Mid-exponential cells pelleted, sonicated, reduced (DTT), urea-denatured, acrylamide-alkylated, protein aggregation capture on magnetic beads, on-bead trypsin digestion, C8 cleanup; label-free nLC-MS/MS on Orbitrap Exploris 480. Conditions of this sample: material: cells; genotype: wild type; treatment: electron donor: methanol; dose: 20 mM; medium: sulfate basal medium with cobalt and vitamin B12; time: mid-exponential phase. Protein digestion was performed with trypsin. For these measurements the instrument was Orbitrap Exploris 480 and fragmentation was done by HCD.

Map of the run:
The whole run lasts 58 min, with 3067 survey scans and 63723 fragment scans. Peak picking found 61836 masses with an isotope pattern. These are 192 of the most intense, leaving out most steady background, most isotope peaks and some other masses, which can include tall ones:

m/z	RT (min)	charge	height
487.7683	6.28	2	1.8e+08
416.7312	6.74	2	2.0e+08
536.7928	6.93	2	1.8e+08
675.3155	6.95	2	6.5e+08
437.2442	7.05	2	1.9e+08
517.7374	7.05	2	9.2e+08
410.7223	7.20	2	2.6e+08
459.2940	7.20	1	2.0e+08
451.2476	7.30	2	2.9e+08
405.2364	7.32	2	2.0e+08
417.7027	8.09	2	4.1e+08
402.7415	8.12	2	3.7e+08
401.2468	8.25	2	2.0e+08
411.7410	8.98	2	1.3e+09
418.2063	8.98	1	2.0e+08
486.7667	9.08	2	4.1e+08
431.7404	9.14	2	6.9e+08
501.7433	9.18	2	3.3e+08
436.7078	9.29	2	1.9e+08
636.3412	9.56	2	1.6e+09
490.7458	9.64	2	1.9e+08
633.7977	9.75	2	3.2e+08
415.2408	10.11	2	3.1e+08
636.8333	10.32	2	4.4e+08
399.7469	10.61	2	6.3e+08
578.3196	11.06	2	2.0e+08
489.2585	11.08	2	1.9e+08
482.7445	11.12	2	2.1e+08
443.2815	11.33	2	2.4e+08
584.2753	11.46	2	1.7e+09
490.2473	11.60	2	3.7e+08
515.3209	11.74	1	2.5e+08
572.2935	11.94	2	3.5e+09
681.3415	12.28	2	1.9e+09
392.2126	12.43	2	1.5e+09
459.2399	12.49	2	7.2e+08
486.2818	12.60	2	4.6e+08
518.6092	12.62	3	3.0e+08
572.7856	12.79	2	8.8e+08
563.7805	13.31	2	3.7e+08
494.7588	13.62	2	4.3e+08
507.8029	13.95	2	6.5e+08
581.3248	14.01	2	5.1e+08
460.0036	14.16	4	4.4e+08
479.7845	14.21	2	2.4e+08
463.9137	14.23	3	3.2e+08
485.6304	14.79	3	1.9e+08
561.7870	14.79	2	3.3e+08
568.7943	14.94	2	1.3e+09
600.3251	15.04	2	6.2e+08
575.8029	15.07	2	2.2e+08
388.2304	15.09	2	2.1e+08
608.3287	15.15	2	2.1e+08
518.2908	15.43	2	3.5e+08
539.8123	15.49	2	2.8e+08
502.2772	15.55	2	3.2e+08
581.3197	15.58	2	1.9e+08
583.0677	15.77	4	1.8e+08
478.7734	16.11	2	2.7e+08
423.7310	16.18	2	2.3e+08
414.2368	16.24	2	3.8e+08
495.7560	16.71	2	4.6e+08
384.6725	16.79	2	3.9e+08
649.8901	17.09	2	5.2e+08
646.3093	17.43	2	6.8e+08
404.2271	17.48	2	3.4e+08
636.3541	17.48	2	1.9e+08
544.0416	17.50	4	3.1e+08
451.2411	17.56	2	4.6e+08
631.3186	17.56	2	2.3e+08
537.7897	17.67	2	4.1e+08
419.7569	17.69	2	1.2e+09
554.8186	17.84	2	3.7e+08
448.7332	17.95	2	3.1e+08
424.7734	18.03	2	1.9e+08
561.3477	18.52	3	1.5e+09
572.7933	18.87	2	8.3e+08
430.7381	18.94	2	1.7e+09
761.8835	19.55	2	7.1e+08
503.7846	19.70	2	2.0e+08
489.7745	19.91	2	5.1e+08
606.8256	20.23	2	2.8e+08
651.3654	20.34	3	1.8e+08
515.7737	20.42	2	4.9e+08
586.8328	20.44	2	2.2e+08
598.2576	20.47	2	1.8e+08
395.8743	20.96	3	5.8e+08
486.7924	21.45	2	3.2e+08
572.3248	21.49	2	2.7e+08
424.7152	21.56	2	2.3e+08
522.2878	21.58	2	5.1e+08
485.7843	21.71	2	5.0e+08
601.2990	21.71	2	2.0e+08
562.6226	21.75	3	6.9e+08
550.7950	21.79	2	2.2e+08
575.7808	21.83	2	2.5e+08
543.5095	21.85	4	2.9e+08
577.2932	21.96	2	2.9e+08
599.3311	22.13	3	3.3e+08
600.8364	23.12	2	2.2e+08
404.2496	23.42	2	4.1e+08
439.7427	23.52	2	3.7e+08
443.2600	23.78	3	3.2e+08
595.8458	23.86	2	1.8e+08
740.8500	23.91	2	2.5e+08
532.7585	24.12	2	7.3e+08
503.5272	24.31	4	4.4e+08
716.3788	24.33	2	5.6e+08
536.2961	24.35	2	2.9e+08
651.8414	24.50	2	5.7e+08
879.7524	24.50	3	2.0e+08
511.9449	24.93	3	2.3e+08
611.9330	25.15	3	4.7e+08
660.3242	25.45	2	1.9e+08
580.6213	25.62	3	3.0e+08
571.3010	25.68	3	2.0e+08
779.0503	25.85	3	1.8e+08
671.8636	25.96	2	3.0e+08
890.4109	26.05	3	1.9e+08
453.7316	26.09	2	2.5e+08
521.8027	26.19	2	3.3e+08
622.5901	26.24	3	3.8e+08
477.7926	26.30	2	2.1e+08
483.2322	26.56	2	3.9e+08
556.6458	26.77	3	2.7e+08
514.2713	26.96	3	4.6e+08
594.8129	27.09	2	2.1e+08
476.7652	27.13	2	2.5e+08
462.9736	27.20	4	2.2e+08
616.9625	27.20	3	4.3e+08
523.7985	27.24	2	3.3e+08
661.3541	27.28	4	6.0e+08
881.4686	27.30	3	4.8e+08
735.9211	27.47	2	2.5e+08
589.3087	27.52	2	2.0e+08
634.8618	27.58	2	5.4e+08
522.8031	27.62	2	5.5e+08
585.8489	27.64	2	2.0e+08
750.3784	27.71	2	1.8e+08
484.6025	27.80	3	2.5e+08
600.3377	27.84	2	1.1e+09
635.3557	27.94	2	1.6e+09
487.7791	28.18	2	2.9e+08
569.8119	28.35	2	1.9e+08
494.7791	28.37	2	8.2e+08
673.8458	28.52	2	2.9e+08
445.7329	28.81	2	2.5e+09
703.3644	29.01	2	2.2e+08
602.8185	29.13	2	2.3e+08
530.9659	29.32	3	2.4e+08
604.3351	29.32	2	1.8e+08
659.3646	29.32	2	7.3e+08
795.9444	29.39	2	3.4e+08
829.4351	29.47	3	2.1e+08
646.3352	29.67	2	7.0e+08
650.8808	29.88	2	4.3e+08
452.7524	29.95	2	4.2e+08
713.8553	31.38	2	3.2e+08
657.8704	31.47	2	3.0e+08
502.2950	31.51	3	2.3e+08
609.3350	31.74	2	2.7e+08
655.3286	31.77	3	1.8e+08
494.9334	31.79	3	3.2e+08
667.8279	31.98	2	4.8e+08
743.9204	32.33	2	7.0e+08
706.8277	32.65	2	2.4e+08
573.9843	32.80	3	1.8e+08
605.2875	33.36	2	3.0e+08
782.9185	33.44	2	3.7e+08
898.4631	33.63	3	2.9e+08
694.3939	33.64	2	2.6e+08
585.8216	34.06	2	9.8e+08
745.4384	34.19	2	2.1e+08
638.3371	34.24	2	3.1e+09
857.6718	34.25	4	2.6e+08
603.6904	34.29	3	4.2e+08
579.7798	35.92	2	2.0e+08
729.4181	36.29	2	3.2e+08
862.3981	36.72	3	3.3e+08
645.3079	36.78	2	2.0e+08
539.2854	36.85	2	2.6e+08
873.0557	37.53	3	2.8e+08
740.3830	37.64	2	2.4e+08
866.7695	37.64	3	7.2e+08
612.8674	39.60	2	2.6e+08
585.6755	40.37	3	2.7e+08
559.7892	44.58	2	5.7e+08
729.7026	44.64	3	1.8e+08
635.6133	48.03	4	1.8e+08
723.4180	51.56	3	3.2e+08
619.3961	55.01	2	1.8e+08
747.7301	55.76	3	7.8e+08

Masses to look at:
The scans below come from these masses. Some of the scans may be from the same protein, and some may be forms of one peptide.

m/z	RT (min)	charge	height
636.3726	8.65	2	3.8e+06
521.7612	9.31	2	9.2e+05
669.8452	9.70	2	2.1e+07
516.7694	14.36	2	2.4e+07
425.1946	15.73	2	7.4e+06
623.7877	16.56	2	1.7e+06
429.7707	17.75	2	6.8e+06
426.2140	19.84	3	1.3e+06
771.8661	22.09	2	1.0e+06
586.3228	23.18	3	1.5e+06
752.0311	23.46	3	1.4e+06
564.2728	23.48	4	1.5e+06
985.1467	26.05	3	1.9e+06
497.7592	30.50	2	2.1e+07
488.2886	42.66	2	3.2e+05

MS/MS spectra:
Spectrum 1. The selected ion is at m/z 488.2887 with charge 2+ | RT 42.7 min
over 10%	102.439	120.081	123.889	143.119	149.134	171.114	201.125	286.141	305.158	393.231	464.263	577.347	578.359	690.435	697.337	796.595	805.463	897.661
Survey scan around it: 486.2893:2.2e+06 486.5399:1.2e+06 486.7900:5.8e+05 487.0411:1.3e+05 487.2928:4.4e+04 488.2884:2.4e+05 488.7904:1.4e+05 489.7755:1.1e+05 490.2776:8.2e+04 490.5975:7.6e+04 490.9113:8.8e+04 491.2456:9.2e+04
Rank 1: GLDLLAAFR
Match probability: 99%
Alternative assignments: nothing close
Marked peaks: 577.347 = y5, 464.263 = y4, 143.119 = a2, 286.141 = b3, 805.463 = y7, 690.435 = y6, 171.114 = b2, 305.158 = y2-NH3, 393.231 = y3, 120.081 = immonium F

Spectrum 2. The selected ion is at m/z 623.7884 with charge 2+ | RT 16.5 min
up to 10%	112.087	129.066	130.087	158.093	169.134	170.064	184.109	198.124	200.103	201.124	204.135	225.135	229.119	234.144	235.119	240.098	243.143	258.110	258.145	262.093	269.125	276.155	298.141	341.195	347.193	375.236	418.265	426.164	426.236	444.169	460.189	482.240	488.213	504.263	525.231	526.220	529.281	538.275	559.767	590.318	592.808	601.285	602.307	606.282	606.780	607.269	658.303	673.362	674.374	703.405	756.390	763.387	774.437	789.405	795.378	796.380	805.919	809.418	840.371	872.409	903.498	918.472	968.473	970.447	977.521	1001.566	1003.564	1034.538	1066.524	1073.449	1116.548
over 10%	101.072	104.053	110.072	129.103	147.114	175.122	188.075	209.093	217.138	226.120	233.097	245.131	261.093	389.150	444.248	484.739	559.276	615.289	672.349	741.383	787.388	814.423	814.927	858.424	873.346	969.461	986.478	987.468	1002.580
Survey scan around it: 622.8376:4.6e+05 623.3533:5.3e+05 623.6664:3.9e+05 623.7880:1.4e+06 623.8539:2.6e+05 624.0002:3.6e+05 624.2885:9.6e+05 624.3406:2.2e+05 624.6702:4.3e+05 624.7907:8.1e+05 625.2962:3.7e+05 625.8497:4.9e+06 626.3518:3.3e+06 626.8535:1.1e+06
Rank 1: MEQADLDPAEK
Match probability: 99%
Alternative assignments: nothing close
Marked peaks: 444.248 = y4, 129.103 = y1-H2O, 858.424 = y8, 104.053 = immonium M, 233.097 = a2, 787.388 = y7, 101.072 = immonium Q, 261.093 = b2, 559.276 = y5, 986.478 = y9, 147.114 = y1, 969.461 = y9-NH3, 484.739 = y9-H2O^2+, 389.150 = b3, 298.141 = PAE internal, 130.087 = y1-NH3, 276.155 = y2, 968.473 = y9-H2O, 258.145 = y2-H2O, 426.236 = y4-H2O, 347.193 = y3, 460.189 = b4

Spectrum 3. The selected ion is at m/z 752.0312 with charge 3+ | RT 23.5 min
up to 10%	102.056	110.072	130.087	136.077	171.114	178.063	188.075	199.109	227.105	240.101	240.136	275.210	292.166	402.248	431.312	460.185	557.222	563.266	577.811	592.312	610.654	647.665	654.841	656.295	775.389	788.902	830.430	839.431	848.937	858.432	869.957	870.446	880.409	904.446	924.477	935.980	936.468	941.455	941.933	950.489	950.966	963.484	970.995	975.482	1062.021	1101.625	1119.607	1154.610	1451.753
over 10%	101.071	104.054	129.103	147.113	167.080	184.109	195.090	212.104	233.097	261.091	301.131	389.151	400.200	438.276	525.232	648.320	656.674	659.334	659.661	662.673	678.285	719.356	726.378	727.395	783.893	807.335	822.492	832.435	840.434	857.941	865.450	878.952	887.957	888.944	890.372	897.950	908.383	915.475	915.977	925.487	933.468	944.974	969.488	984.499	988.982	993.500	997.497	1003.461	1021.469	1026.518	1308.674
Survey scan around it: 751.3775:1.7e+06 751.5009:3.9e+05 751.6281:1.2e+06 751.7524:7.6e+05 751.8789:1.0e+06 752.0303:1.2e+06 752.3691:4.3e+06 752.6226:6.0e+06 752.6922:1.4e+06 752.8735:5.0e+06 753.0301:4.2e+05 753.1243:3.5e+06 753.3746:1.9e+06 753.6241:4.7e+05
Compared with scan 2, the neutral mass is about 1007.51 Da heavier. The peaks in common include that scan's b2, b3 and b4. Shifted by that mass: scan 2's y1 to 1154.610 (y10 here), y4 to 1451.753 (y13 here).
Rank 1: MEQADLDPAEKGHIAMDNIR
Match probability: 99%
Alternative assignments: nothing close
Marked peaks: 726.378 = y13^2+, 933.468 = y17^2+, 897.950 = y16^2+, 101.071 = immonium Q, 719.356 = y6, 840.434 = y15^2+, 233.097 = a2, 783.893 = y14^2+, 1026.518 = y9, 888.944 = y16-H2O^2+, 988.982 = y18-NH3^2+, 261.091 = b2, 389.151 = b3, 104.054 = immonium M, 997.497 = y18^2+, 832.435 = y7, 648.320 = y5, 969.488 = y8, 102.056 = immonium E, 402.248 = y3, 110.072 = immonium H, 1451.753 = y13, 577.811 = y10^2+, 460.185 = b4, 1154.610 = y10, 1062.021 = y19^2+

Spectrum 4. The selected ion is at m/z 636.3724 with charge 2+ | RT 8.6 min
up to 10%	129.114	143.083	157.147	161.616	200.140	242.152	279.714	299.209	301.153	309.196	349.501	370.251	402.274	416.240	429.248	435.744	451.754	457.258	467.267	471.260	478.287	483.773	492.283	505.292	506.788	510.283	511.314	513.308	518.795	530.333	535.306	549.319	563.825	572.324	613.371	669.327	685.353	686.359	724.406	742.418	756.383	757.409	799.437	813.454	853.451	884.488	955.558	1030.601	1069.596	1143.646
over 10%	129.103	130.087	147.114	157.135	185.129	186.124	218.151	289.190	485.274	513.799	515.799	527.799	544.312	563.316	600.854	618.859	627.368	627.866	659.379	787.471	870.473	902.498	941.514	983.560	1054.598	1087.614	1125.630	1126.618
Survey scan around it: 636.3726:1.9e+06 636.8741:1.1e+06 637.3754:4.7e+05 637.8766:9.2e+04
Rank 1: ALGKDKEQLAAK
Match probability: 99%
Alternative assignments: nothing close
Marked peaks: 544.312 = y10^2+, 157.135 = a2, 902.498 = y8, 1087.614 = y10, 129.103 = y1-H2O, 218.151 = y2, 600.854 = y11^2+, 186.124 = GK internal, 870.473 = b8, 147.114 = y1, 1054.598 = b10, 185.129 = b2, 289.190 = y3, 627.866 = precursor-NH3^2+, 787.471 = y7, 1125.630 = b11, 627.368 = precursor-H2O^2+, 659.379 = y6, 983.560 = b9, 485.274 = b5, 527.799 = b10^2+, 515.799 = y9^2+, 563.316 = b11^2+, 130.087 = y1-NH3, 530.333 = y5, 402.274 = y4, 742.418 = b7, 884.488 = y8-H2O, 492.283 = b9^2+, 535.306 = y10-H2O^2+, 1030.601 = y9, 724.406 = b7-H2O, 200.140 = y2-H2O, 242.152 = b3, 853.451 = b8-NH3, 613.371 = b6, 518.795 = b10-H2O^2+, 370.251 = b4, 429.248 = GKDK internal, 467.267 = b5-H2O, 483.773 = b9-NH3^2+, 299.209 = LGK internal, 506.788 = y9-H2O^2+, 301.153 = GKD internal, 451.754 = y8^2+, 435.744 = b8^2+, 513.308 = y5-NH3, 1069.596 = y10-H2O, 143.083 = AA internal, 955.558 = a9

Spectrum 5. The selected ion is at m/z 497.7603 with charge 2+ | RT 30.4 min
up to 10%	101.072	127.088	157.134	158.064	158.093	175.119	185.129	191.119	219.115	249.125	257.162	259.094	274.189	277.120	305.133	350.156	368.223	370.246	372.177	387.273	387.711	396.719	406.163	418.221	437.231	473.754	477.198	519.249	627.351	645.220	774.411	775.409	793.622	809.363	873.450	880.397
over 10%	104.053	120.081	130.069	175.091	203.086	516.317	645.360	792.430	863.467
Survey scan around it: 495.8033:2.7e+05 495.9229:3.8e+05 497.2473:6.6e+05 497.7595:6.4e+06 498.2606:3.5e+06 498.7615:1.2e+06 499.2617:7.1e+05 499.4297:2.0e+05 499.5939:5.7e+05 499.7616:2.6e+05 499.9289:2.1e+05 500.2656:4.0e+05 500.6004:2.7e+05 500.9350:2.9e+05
Rank 1: MAFEELVR
Match probability: 99%
Alternative assignments: nothing close
Marked peaks: 792.430 = y6, 863.467 = y7, 175.091 = a2, 645.360 = y5, 104.053 = immonium M, 516.317 = y4, 120.081 = immonium F, 203.086 = b2, 387.273 = y3, 175.119 = y1, 249.125 = FE-CO internal, 277.120 = FE internal, 627.351 = y5-H2O, 396.719 = y6^2+, 191.119 = AF-CO internal, 406.163 = FEE internal, 350.156 = b3, 274.189 = y2, 219.115 = AF internal, 257.162 = y2-NH3, 370.246 = y3-NH3, 775.409 = y6-NH3, 519.249 = FEEL internal, 477.198 = AFEE internal, 387.711 = y6-H2O^2+, 158.093 = y1-NH3, 372.177 = EEL internal, 259.094 = EE internal

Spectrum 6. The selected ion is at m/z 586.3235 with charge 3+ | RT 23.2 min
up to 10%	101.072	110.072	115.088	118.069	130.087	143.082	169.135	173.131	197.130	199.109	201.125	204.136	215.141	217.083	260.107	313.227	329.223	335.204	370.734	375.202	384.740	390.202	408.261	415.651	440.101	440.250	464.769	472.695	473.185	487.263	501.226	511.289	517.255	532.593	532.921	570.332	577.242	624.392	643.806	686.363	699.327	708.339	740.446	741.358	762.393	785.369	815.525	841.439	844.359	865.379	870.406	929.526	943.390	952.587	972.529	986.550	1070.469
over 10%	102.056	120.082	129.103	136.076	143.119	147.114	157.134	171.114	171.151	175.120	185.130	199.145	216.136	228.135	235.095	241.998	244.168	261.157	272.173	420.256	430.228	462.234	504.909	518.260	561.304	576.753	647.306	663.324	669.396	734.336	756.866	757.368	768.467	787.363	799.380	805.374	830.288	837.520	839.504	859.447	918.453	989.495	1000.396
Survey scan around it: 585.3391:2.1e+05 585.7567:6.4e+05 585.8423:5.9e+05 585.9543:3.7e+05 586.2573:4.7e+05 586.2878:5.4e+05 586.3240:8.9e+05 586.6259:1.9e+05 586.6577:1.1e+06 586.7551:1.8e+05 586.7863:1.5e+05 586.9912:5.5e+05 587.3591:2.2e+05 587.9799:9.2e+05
Rank 1: SKLPSGVVAIASEQEGGK
Match probability: 99%
Alternative assignments: nothing close
Marked peaks: 805.374 = y8, 734.336 = y7, 839.504 = b9, 129.103 = y1-H2O, 669.396 = b7, 918.453 = y9, 768.467 = b8, 989.495 = y10, 261.157 = y3, 102.056 = immonium E, 147.114 = y1, 647.306 = y6, 518.260 = y5, 420.256 = b9^2+, 216.136 = b2, 787.363 = y8-H2O, 335.204 = b7^2+, 511.289 = PSGVVA internal, 390.202 = y4, 952.587 = b10, 130.087 = y1-NH3, 384.740 = b8^2+, 570.332 = b6, 501.226 = y5-NH3, 101.072 = immonium Q, 408.261 = b4-H2O, 199.109 = b2-NH3, 329.223 = b3, 204.136 = y2

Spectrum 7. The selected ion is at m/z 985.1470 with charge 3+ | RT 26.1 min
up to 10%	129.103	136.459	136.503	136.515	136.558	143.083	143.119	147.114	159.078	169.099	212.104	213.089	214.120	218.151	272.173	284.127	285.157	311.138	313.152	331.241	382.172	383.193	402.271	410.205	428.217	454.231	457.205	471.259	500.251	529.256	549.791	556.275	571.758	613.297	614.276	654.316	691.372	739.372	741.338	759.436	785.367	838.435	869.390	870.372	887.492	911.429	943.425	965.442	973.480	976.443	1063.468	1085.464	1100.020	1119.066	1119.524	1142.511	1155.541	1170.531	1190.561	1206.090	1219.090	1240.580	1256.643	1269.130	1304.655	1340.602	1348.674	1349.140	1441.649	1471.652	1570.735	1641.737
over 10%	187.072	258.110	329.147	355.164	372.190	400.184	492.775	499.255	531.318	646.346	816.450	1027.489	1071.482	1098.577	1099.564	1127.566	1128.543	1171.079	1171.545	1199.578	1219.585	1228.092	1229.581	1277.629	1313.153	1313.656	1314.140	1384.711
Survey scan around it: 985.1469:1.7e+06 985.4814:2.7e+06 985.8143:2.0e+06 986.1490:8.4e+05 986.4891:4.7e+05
Rank 1: DAAAAVGGSGGGRPDMAQAGGTNPAGIDEALAK
Match probability: 99%
Alternative assignments: nothing close
Marked peaks: 1228.092 = y27^2+, 400.184 = b5, 329.147 = b4, 258.110 = b3, 1313.656 = y14, 1277.629 = y28^2+, 1199.578 = y26^2+, 1313.153 = y29^2+, 499.255 = b6, 816.450 = y8, 1219.585 = y27-NH3^2+, 531.318 = y5, 187.072 = b2, 1127.566 = y24^2+, 1027.489 = b13, 1098.577 = y11, 1171.079 = y25^2+, 646.346 = y6, 1384.711 = y15, 492.775 = y10^2+, 372.190 = a5, 285.157 = AAAA internal, 1219.090 = y27-H2O^2+, 1256.643 = y13, 1269.130 = y28-NH3^2+, 129.103 = y1-H2O, 976.443 = b23-H2O^2+, 214.120 = AAA internal, 218.151 = y2, 1441.649 = b17, 1348.674 = y30^2+, 454.231 = PAGID internal, 382.172 = b5-H2O, 331.241 = y3, 887.492 = y9, 311.138 = b4-H2O, 471.259 = a6, 213.089 = PD internal, 556.275 = b7, 402.271 = y4, 159.078 = a2, 169.099 = PA internal, 613.297 = b8, 1304.655 = y29-NH3^2+, 759.436 = y7, 143.083 = AA internal, 1190.561 = y26-H2O^2+, 549.791 = y11^2+, 785.367 = b18^2+, 147.114 = y1, 313.152 = TNP internal, 212.104 = NP internal, 869.390 = b21-NH3^2+

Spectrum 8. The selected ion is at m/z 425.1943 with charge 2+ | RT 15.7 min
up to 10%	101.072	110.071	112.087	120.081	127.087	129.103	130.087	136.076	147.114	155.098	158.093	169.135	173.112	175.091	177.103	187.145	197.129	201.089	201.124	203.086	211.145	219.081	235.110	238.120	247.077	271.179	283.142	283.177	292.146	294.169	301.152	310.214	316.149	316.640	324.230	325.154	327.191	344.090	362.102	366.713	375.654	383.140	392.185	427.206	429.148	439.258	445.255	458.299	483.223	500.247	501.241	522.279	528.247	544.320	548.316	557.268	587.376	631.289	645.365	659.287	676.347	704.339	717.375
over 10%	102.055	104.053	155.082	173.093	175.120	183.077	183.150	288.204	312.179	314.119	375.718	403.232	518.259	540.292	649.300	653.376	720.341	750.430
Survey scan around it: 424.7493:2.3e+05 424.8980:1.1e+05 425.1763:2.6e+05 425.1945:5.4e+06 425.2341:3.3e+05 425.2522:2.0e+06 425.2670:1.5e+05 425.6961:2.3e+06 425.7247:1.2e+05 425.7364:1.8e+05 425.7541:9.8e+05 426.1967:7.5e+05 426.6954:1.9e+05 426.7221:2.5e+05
Rank 1: EAMDDLR
Match probability: 99%
Alternative assignments: nothing close
Marked peaks: 518.259 = y4, 288.204 = y2, 104.053 = immonium M, 649.300 = y5, 403.232 = y3, 173.093 = a2, 175.120 = y1, 183.077 = b2-H2O, 720.341 = y6, 102.055 = a1, 314.119 = b3-H2O, 201.089 = b2, 500.247 = y4-H2O, 325.154 = y5^2+, 247.077 = MD internal, 175.091 = AM-CO internal, 362.102 = MDD internal, 631.289 = y5-H2O, 271.179 = y2-NH3, 158.093 = y1-NH3, 316.640 = y5-NH3^2+, 219.081 = MD-CO internal, 429.148 = b4-H2O, 316.149 = y5-H2O^2+, 203.086 = AM internal, 112.087 = immonium R-NH3
Likely interfering peptide: VPLLDHR, 2+, precursor 425.25. Ions: 197.129 = b2, 310.214 = b3, 312.179 = y2, 427.206 = y3, 540.292 = y4, 653.376 = y5, 750.430 = y6

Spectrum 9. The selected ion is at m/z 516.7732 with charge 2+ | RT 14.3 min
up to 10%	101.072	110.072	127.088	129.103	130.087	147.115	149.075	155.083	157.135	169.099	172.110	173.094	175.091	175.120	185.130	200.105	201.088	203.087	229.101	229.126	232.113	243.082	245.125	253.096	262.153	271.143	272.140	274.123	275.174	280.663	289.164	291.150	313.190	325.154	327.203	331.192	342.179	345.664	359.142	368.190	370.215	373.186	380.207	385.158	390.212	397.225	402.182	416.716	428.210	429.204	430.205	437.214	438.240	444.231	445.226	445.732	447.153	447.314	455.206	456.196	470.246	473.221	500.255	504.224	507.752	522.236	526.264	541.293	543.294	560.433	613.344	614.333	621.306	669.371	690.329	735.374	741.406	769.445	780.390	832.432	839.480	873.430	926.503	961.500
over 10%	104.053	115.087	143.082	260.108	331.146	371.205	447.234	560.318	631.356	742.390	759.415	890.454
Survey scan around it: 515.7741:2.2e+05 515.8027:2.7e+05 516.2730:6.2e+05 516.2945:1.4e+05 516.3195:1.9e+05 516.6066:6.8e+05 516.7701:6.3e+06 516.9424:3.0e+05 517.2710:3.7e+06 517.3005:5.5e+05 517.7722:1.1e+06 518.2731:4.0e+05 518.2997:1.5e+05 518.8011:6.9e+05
Rank 1: AAMQALGQSR
Match probability: 90%
Alternative assignments: nothing close
Marked peaks: 631.356 = y6, 447.234 = y4, 560.318 = y5, 759.415 = y7, 104.053 = immonium M, 260.108 = MQ internal, 742.390 = y7-NH3, 890.454 = y8, 371.205 = y7-H2O^2+, 115.087 = a2, 331.146 = AMQ internal, 143.082 = b2, 101.072 = immonium Q, 473.221 = b5, 402.182 = b4, 274.123 = b3, 175.120 = y1, 262.153 = y2, 390.212 = y3, 445.732 = y8^2+, 430.205 = y4-NH3, 741.406 = y7-H2O, 437.214 = y8-NH3^2+, 200.105 = QA internal, 380.207 = y7^2+, 873.430 = y8-NH3, 175.091 = AM-CO internal, 203.087 = AM internal, 614.333 = y6-NH3, 543.294 = y5-NH3, 245.125 = y2-NH3, 445.226 = a5, 456.196 = b5-NH3, 961.500 = y9, 172.110 = QA-CO internal, 385.158 = b4-NH3, 280.663 = y5^2+, 185.130 = AL internal, 313.190 = QAL internal, 444.231 = MQAL internal, 232.113 = MQ-CO internal, 373.186 = y3-NH3, 613.344 = y6-H2O, 455.206 = b5-H2O, 157.135 = AL-CO internal
Likely interfering peptide: HDPATVSAVSQHIGK, 3+, precursor 516.27. Ions: 147.115 = y1, 253.096 = b2, 522.236 = b5, 621.306 = b6, 669.371 = y6, 839.480 = y8

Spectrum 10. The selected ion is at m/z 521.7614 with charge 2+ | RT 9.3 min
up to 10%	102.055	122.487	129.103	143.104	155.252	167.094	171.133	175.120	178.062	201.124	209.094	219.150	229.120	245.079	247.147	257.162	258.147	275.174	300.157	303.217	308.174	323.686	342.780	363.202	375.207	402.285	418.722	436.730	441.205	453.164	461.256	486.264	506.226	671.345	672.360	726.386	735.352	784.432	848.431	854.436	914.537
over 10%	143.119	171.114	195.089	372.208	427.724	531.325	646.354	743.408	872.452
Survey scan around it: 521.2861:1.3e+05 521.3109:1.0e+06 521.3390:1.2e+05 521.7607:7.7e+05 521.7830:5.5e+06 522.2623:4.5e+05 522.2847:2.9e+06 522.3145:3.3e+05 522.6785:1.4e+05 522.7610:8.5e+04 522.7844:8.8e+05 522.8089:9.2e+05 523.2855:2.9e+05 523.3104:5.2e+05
Rank 1: GHIAM[Oxidation]DNIR
Match probability: 90%
Alternative assignments: nothing close
Marked peaks: 195.089 = b2, 175.120 = y1, 784.432 = y7-CH4SO, 848.431 = y7, 735.352 = y6, 167.094 = a2, 308.174 = b3
Likely interfering peptide: AVEPDEVKR, 2+, precursor 521.78. Ions: 171.114 = b2, 300.157 = b3, 303.217 = y2, 402.285 = y3, 531.325 = y4, 646.354 = y5, 743.408 = y6, 872.452 = y7

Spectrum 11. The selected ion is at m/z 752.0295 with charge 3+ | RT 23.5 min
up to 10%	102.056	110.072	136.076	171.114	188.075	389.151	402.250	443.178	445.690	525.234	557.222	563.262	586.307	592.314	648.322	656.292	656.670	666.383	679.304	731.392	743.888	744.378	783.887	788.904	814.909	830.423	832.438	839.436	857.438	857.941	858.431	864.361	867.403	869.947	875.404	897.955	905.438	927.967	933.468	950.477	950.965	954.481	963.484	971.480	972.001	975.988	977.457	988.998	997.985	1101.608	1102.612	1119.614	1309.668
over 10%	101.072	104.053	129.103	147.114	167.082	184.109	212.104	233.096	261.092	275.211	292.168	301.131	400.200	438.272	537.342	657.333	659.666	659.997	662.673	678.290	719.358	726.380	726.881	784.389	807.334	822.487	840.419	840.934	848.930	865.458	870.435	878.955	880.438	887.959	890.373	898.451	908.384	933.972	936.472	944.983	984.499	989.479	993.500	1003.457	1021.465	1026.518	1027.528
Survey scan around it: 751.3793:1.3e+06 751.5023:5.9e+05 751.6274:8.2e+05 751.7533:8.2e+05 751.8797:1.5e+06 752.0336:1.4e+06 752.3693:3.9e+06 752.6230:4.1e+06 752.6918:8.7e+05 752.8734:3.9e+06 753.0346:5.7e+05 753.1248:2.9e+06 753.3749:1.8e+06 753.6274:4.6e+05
The same precursor as scan 3 and at about the same time. Shared peaks include that scan's y6, y7, y9, y13^2+, y14^2+, y15^2+, y16^2+ and y17^2+.
Rank 1: MEQADLDPAEKGHIAMDNIR
Match probability: 90%
Alternative assignments: nothing close
Marked peaks: 726.881 = y13^2+ M+1, 726.380 = y13^2+, 233.096 = a2, 101.072 = immonium Q, 719.358 = y6, 784.389 = y14^2+ M+1, 840.419 = y15^2+, 104.053 = immonium M, 261.092 = b2, 1027.528 = y9 M+1, 1026.518 = y9, 832.438 = y7, 933.468 = y17^2+, 897.955 = y16^2+, 988.998 = y18-NH3^2+, 110.072 = immonium H, 783.887 = y14^2+, 389.151 = b3, 402.250 = y3, 648.322 = y5, 102.056 = immonium E

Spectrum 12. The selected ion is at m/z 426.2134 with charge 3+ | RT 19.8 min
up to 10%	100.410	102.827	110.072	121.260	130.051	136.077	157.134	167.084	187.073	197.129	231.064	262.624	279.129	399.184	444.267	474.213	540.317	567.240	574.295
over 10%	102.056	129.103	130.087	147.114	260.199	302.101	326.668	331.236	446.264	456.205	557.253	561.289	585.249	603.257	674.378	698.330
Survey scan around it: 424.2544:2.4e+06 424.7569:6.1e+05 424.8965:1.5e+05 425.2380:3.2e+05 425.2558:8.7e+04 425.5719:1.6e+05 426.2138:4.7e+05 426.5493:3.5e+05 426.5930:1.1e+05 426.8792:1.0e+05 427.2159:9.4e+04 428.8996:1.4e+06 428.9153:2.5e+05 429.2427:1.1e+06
Rank 1: EMRGELDDALK
Match probability: 99%
Alternative assignments: nothing close
Marked peaks: 585.249 = b5-H2O, 561.289 = y5, 456.205 = b4-H2O, 147.114 = y1, 129.103 = y1-H2O, 446.264 = y4, 557.253 = b10-NH3^2+, 302.101 = DDA internal, 130.087 = y1-NH3, 331.236 = y3, 102.056 = a1, 260.199 = y2, 603.257 = b5, 698.330 = b6-H2O, 674.378 = y6, 187.073 = GE internal, 574.295 = y10^2+, 231.064 = DD internal, 474.213 = b4, 399.184 = b3-H2O

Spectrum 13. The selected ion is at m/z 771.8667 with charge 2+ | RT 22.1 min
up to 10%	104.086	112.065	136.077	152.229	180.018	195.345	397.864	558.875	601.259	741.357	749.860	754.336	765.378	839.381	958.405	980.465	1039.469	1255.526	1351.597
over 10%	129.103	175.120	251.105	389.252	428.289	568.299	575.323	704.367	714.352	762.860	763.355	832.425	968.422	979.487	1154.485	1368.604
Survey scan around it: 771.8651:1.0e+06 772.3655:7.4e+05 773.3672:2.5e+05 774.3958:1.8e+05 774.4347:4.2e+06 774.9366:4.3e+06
Rank 1: DYERFQEADTLR
Match probability: 99%
Alternative assignments: nothing close
Marked peaks: 714.352 = y11^2+, 389.252 = y3, 1154.485 = b9, 763.355 = precursor-NH3^2+, 175.120 = y1, 568.299 = y9^2+, 968.422 = b7, 979.487 = y8, 575.323 = y5, 1368.604 = b11, 762.860 = precursor-H2O^2+, 251.105 = a2, 832.425 = y7, 704.367 = y6, 1039.469 = b8, 839.381 = b6, 1255.526 = b10, 1351.597 = b11-NH3, 136.077 = immonium Y

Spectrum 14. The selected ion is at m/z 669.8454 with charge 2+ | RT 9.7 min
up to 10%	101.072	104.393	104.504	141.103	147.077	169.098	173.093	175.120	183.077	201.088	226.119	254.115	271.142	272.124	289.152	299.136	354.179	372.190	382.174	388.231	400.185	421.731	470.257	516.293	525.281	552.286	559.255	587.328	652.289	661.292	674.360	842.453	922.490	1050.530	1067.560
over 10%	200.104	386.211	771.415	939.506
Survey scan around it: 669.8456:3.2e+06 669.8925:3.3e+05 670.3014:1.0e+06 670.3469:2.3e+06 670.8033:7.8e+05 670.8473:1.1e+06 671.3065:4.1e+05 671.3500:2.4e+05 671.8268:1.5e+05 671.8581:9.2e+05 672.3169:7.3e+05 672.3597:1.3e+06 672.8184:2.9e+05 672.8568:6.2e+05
Rank 1: EAAQPAPSAQAAAR
Match probability: 99%
Alternative assignments: nothing close
Marked peaks: 939.506 = y10, 771.415 = y8, 386.211 = y8^2+, 200.104 = AQ internal, 271.142 = AAQ internal, 201.088 = b2, 254.115 = b3-H2O, 842.453 = y9, 101.072 = immonium Q, 226.119 = QP internal, 525.281 = y11-H2O^2+, 272.124 = b3, 470.257 = y10^2+, 400.185 = b4, 382.174 = b4-H2O, 183.077 = b2-H2O, 173.093 = a2, 169.098 = PA internal, 674.360 = y7, 1067.560 = y11, 1050.530 = y11-NH3, 516.293 = y5, 587.328 = y6, 141.103 = PA-CO internal, 388.231 = y4, 421.731 = y9^2+, 372.190 = a4, 175.120 = y1

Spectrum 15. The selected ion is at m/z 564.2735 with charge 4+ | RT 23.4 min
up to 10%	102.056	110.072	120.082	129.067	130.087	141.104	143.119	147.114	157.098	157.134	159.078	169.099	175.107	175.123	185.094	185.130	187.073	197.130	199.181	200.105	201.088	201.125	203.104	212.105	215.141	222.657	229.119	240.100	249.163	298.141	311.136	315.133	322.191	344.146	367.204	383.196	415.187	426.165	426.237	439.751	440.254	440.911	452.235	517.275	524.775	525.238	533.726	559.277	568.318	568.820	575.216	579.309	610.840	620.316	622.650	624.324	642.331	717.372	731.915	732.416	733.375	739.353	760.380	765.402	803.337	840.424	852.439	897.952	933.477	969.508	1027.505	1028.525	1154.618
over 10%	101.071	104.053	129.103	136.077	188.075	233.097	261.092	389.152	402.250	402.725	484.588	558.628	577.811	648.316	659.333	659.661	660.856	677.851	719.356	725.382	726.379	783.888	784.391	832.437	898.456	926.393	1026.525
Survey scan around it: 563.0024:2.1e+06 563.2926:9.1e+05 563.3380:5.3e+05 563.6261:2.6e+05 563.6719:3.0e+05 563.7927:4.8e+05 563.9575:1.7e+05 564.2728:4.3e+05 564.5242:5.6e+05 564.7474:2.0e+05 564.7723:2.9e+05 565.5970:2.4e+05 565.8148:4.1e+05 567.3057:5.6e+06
Same neutral mass as scan 11, in a different charge state and at about the same time. The peaks in common include that scan's y6, y7, y9, y13^2+, y14^2+, y15^2+, y16^2+ and y17^2+.
Rank 1: MEQADLDPAEKGHIAMDNIR
Match probability: 99%
Alternative assignments: nothing close
Marked peaks: 726.379 = y13^2+, 484.588 = y13^3+, 719.356 = y6, 104.053 = immonium M, 233.097 = a2, 648.316 = y5, 784.391 = y14^2+ M+1, 677.851 = y12^2+, 261.092 = b2, 832.437 = y7, 783.888 = y14^2+, 1026.525 = y9, 402.250 = y3, 101.071 = immonium Q, 898.456 = y16^2+ M+1, 577.811 = y10^2+, 389.152 = b3, 620.316 = PAEKGH internal, 102.056 = immonium E, 201.125 = DL-CO internal, 575.216 = b5, 517.275 = y4, 642.331 = y11^2+, 897.952 = y16^2+, 141.104 = PA-CO internal, 933.477 = y17^2+, 229.119 = DL internal, 110.072 = immonium H, 315.133 = QAD internal, 840.424 = y15^2+, 969.508 = y8, 717.372 = y13-H2O^2+, 157.134 = IA-CO internal, 159.078 = AD-CO internal, 187.073 = AD internal, 622.650 = y17^3+, 1154.618 = y10, 803.337 = b7, 175.123 = y1, 344.146 = DLD internal, 185.130 = IA internal, 452.235 = y12^3+, 415.187 = ADLD internal, 426.237 = PAEK internal, 298.141 = PAE internal, 201.088 = AE internal, 200.105 = QA internal, 169.099 = PA internal, 322.191 = HIA internal

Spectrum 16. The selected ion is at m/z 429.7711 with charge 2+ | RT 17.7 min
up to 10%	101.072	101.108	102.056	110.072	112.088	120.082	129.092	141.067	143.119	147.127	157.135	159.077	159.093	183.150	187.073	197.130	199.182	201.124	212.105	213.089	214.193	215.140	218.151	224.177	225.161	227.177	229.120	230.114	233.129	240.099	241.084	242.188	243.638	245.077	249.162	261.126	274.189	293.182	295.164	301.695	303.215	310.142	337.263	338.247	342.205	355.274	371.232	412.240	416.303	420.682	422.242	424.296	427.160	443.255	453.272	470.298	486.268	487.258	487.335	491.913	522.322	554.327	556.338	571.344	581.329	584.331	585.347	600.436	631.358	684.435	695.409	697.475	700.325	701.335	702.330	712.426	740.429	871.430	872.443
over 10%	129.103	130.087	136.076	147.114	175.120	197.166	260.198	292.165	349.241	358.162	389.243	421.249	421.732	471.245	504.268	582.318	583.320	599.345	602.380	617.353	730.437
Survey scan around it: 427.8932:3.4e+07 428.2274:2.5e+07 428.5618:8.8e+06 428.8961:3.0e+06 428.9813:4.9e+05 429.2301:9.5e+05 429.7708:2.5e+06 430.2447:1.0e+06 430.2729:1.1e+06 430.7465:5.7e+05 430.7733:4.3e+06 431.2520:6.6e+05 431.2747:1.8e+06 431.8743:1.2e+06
Rank 1: KLLDEIK
Match probability: 99%
Alternative assignments: nothing close
Marked peaks: 129.103 = y1-H2O, 730.437 = y6, 617.353 = y5, 147.114 = y1, 260.198 = y2, 358.162 = LDE internal, 471.245 = LLDE internal, 130.087 = y1-NH3, 504.268 = y4, 599.345 = b5, 389.243 = y3, 582.318 = b5-NH3, 371.232 = y3-H2O, 225.161 = b2-NH3, 101.108 = a1, 199.182 = LL-CO internal, 712.426 = b6, 470.298 = b4, 242.188 = b2, 684.435 = a6, 245.077 = DE internal, 229.120 = LD internal, 342.205 = LLD internal, 102.056 = immonium E, 453.272 = b4-NH3, 224.177 = b2-H2O, 227.177 = LL internal, 355.274 = b3, 571.344 = a5, 695.409 = b6-NH3, 201.124 = LD-CO internal, 581.329 = b5-H2O, 337.263 = b3-H2O, 338.247 = b3-NH3, 214.193 = a2

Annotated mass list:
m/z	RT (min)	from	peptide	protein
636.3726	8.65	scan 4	ALGKDKEQLAAK	alaS
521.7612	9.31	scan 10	GHIAM[Oxidation]DNIR	Protein TolQ (A0A4P6HNF4)
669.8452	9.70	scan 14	EAAQPAPSAQAAAR	Protein TolQ (A0A4P6HNF4)
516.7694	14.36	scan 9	AAMQALGQSR	Protein TolQ (A0A4P6HNF4)
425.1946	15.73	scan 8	EAMDDLR	alaS
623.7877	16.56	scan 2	MEQADLDPAEK	Protein TolQ (A0A4P6HNF4)
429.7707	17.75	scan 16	KLLDEIK	alaS
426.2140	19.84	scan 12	EMRGELDDALK	alaS
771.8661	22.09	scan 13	DYERFQEADTLR	Protein TolQ (A0A4P6HNF4)
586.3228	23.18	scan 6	SKLPSGVVAIASEQEGGK	alaS
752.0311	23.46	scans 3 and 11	MEQADLDPAEKGHIAMDNIR	Protein TolQ (A0A4P6HNF4)
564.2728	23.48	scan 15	MEQADLDPAEKGHIAMDNIR	Protein TolQ (A0A4P6HNF4)
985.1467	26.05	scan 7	DAAAAVGGSGGGRPDMAQAGGTNPAGIDEALAK	alaS
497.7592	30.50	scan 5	MAFEELVR	Protein TolQ (A0A4P6HNF4)
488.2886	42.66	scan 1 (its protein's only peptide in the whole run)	GLDLLAAFR	HlyC/CorC family transporter (A0A4P6HGL3) (rests on one peptide)

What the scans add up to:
- Scans 2, 3, 5, 9, 10, 11, 13, 14 and 15: 7 peptides of Protein TolQ (C3Y92_14125, A0A4P6HNF4, Solidesulfovibrio carbinolicus). These scans cover residues 56-77, 87-114 and 232-245 of its 255 residues.
- Scans 4, 6, 7, 8, 12 and 16: 6 peptides of Alanine--tRNA ligase (alaS, A0A4P6HHZ8, Solidesulfovibrio carbinolicus). These scans cover residues 715-725, 740-758, 794-818 and 841-873 of its 880 residues.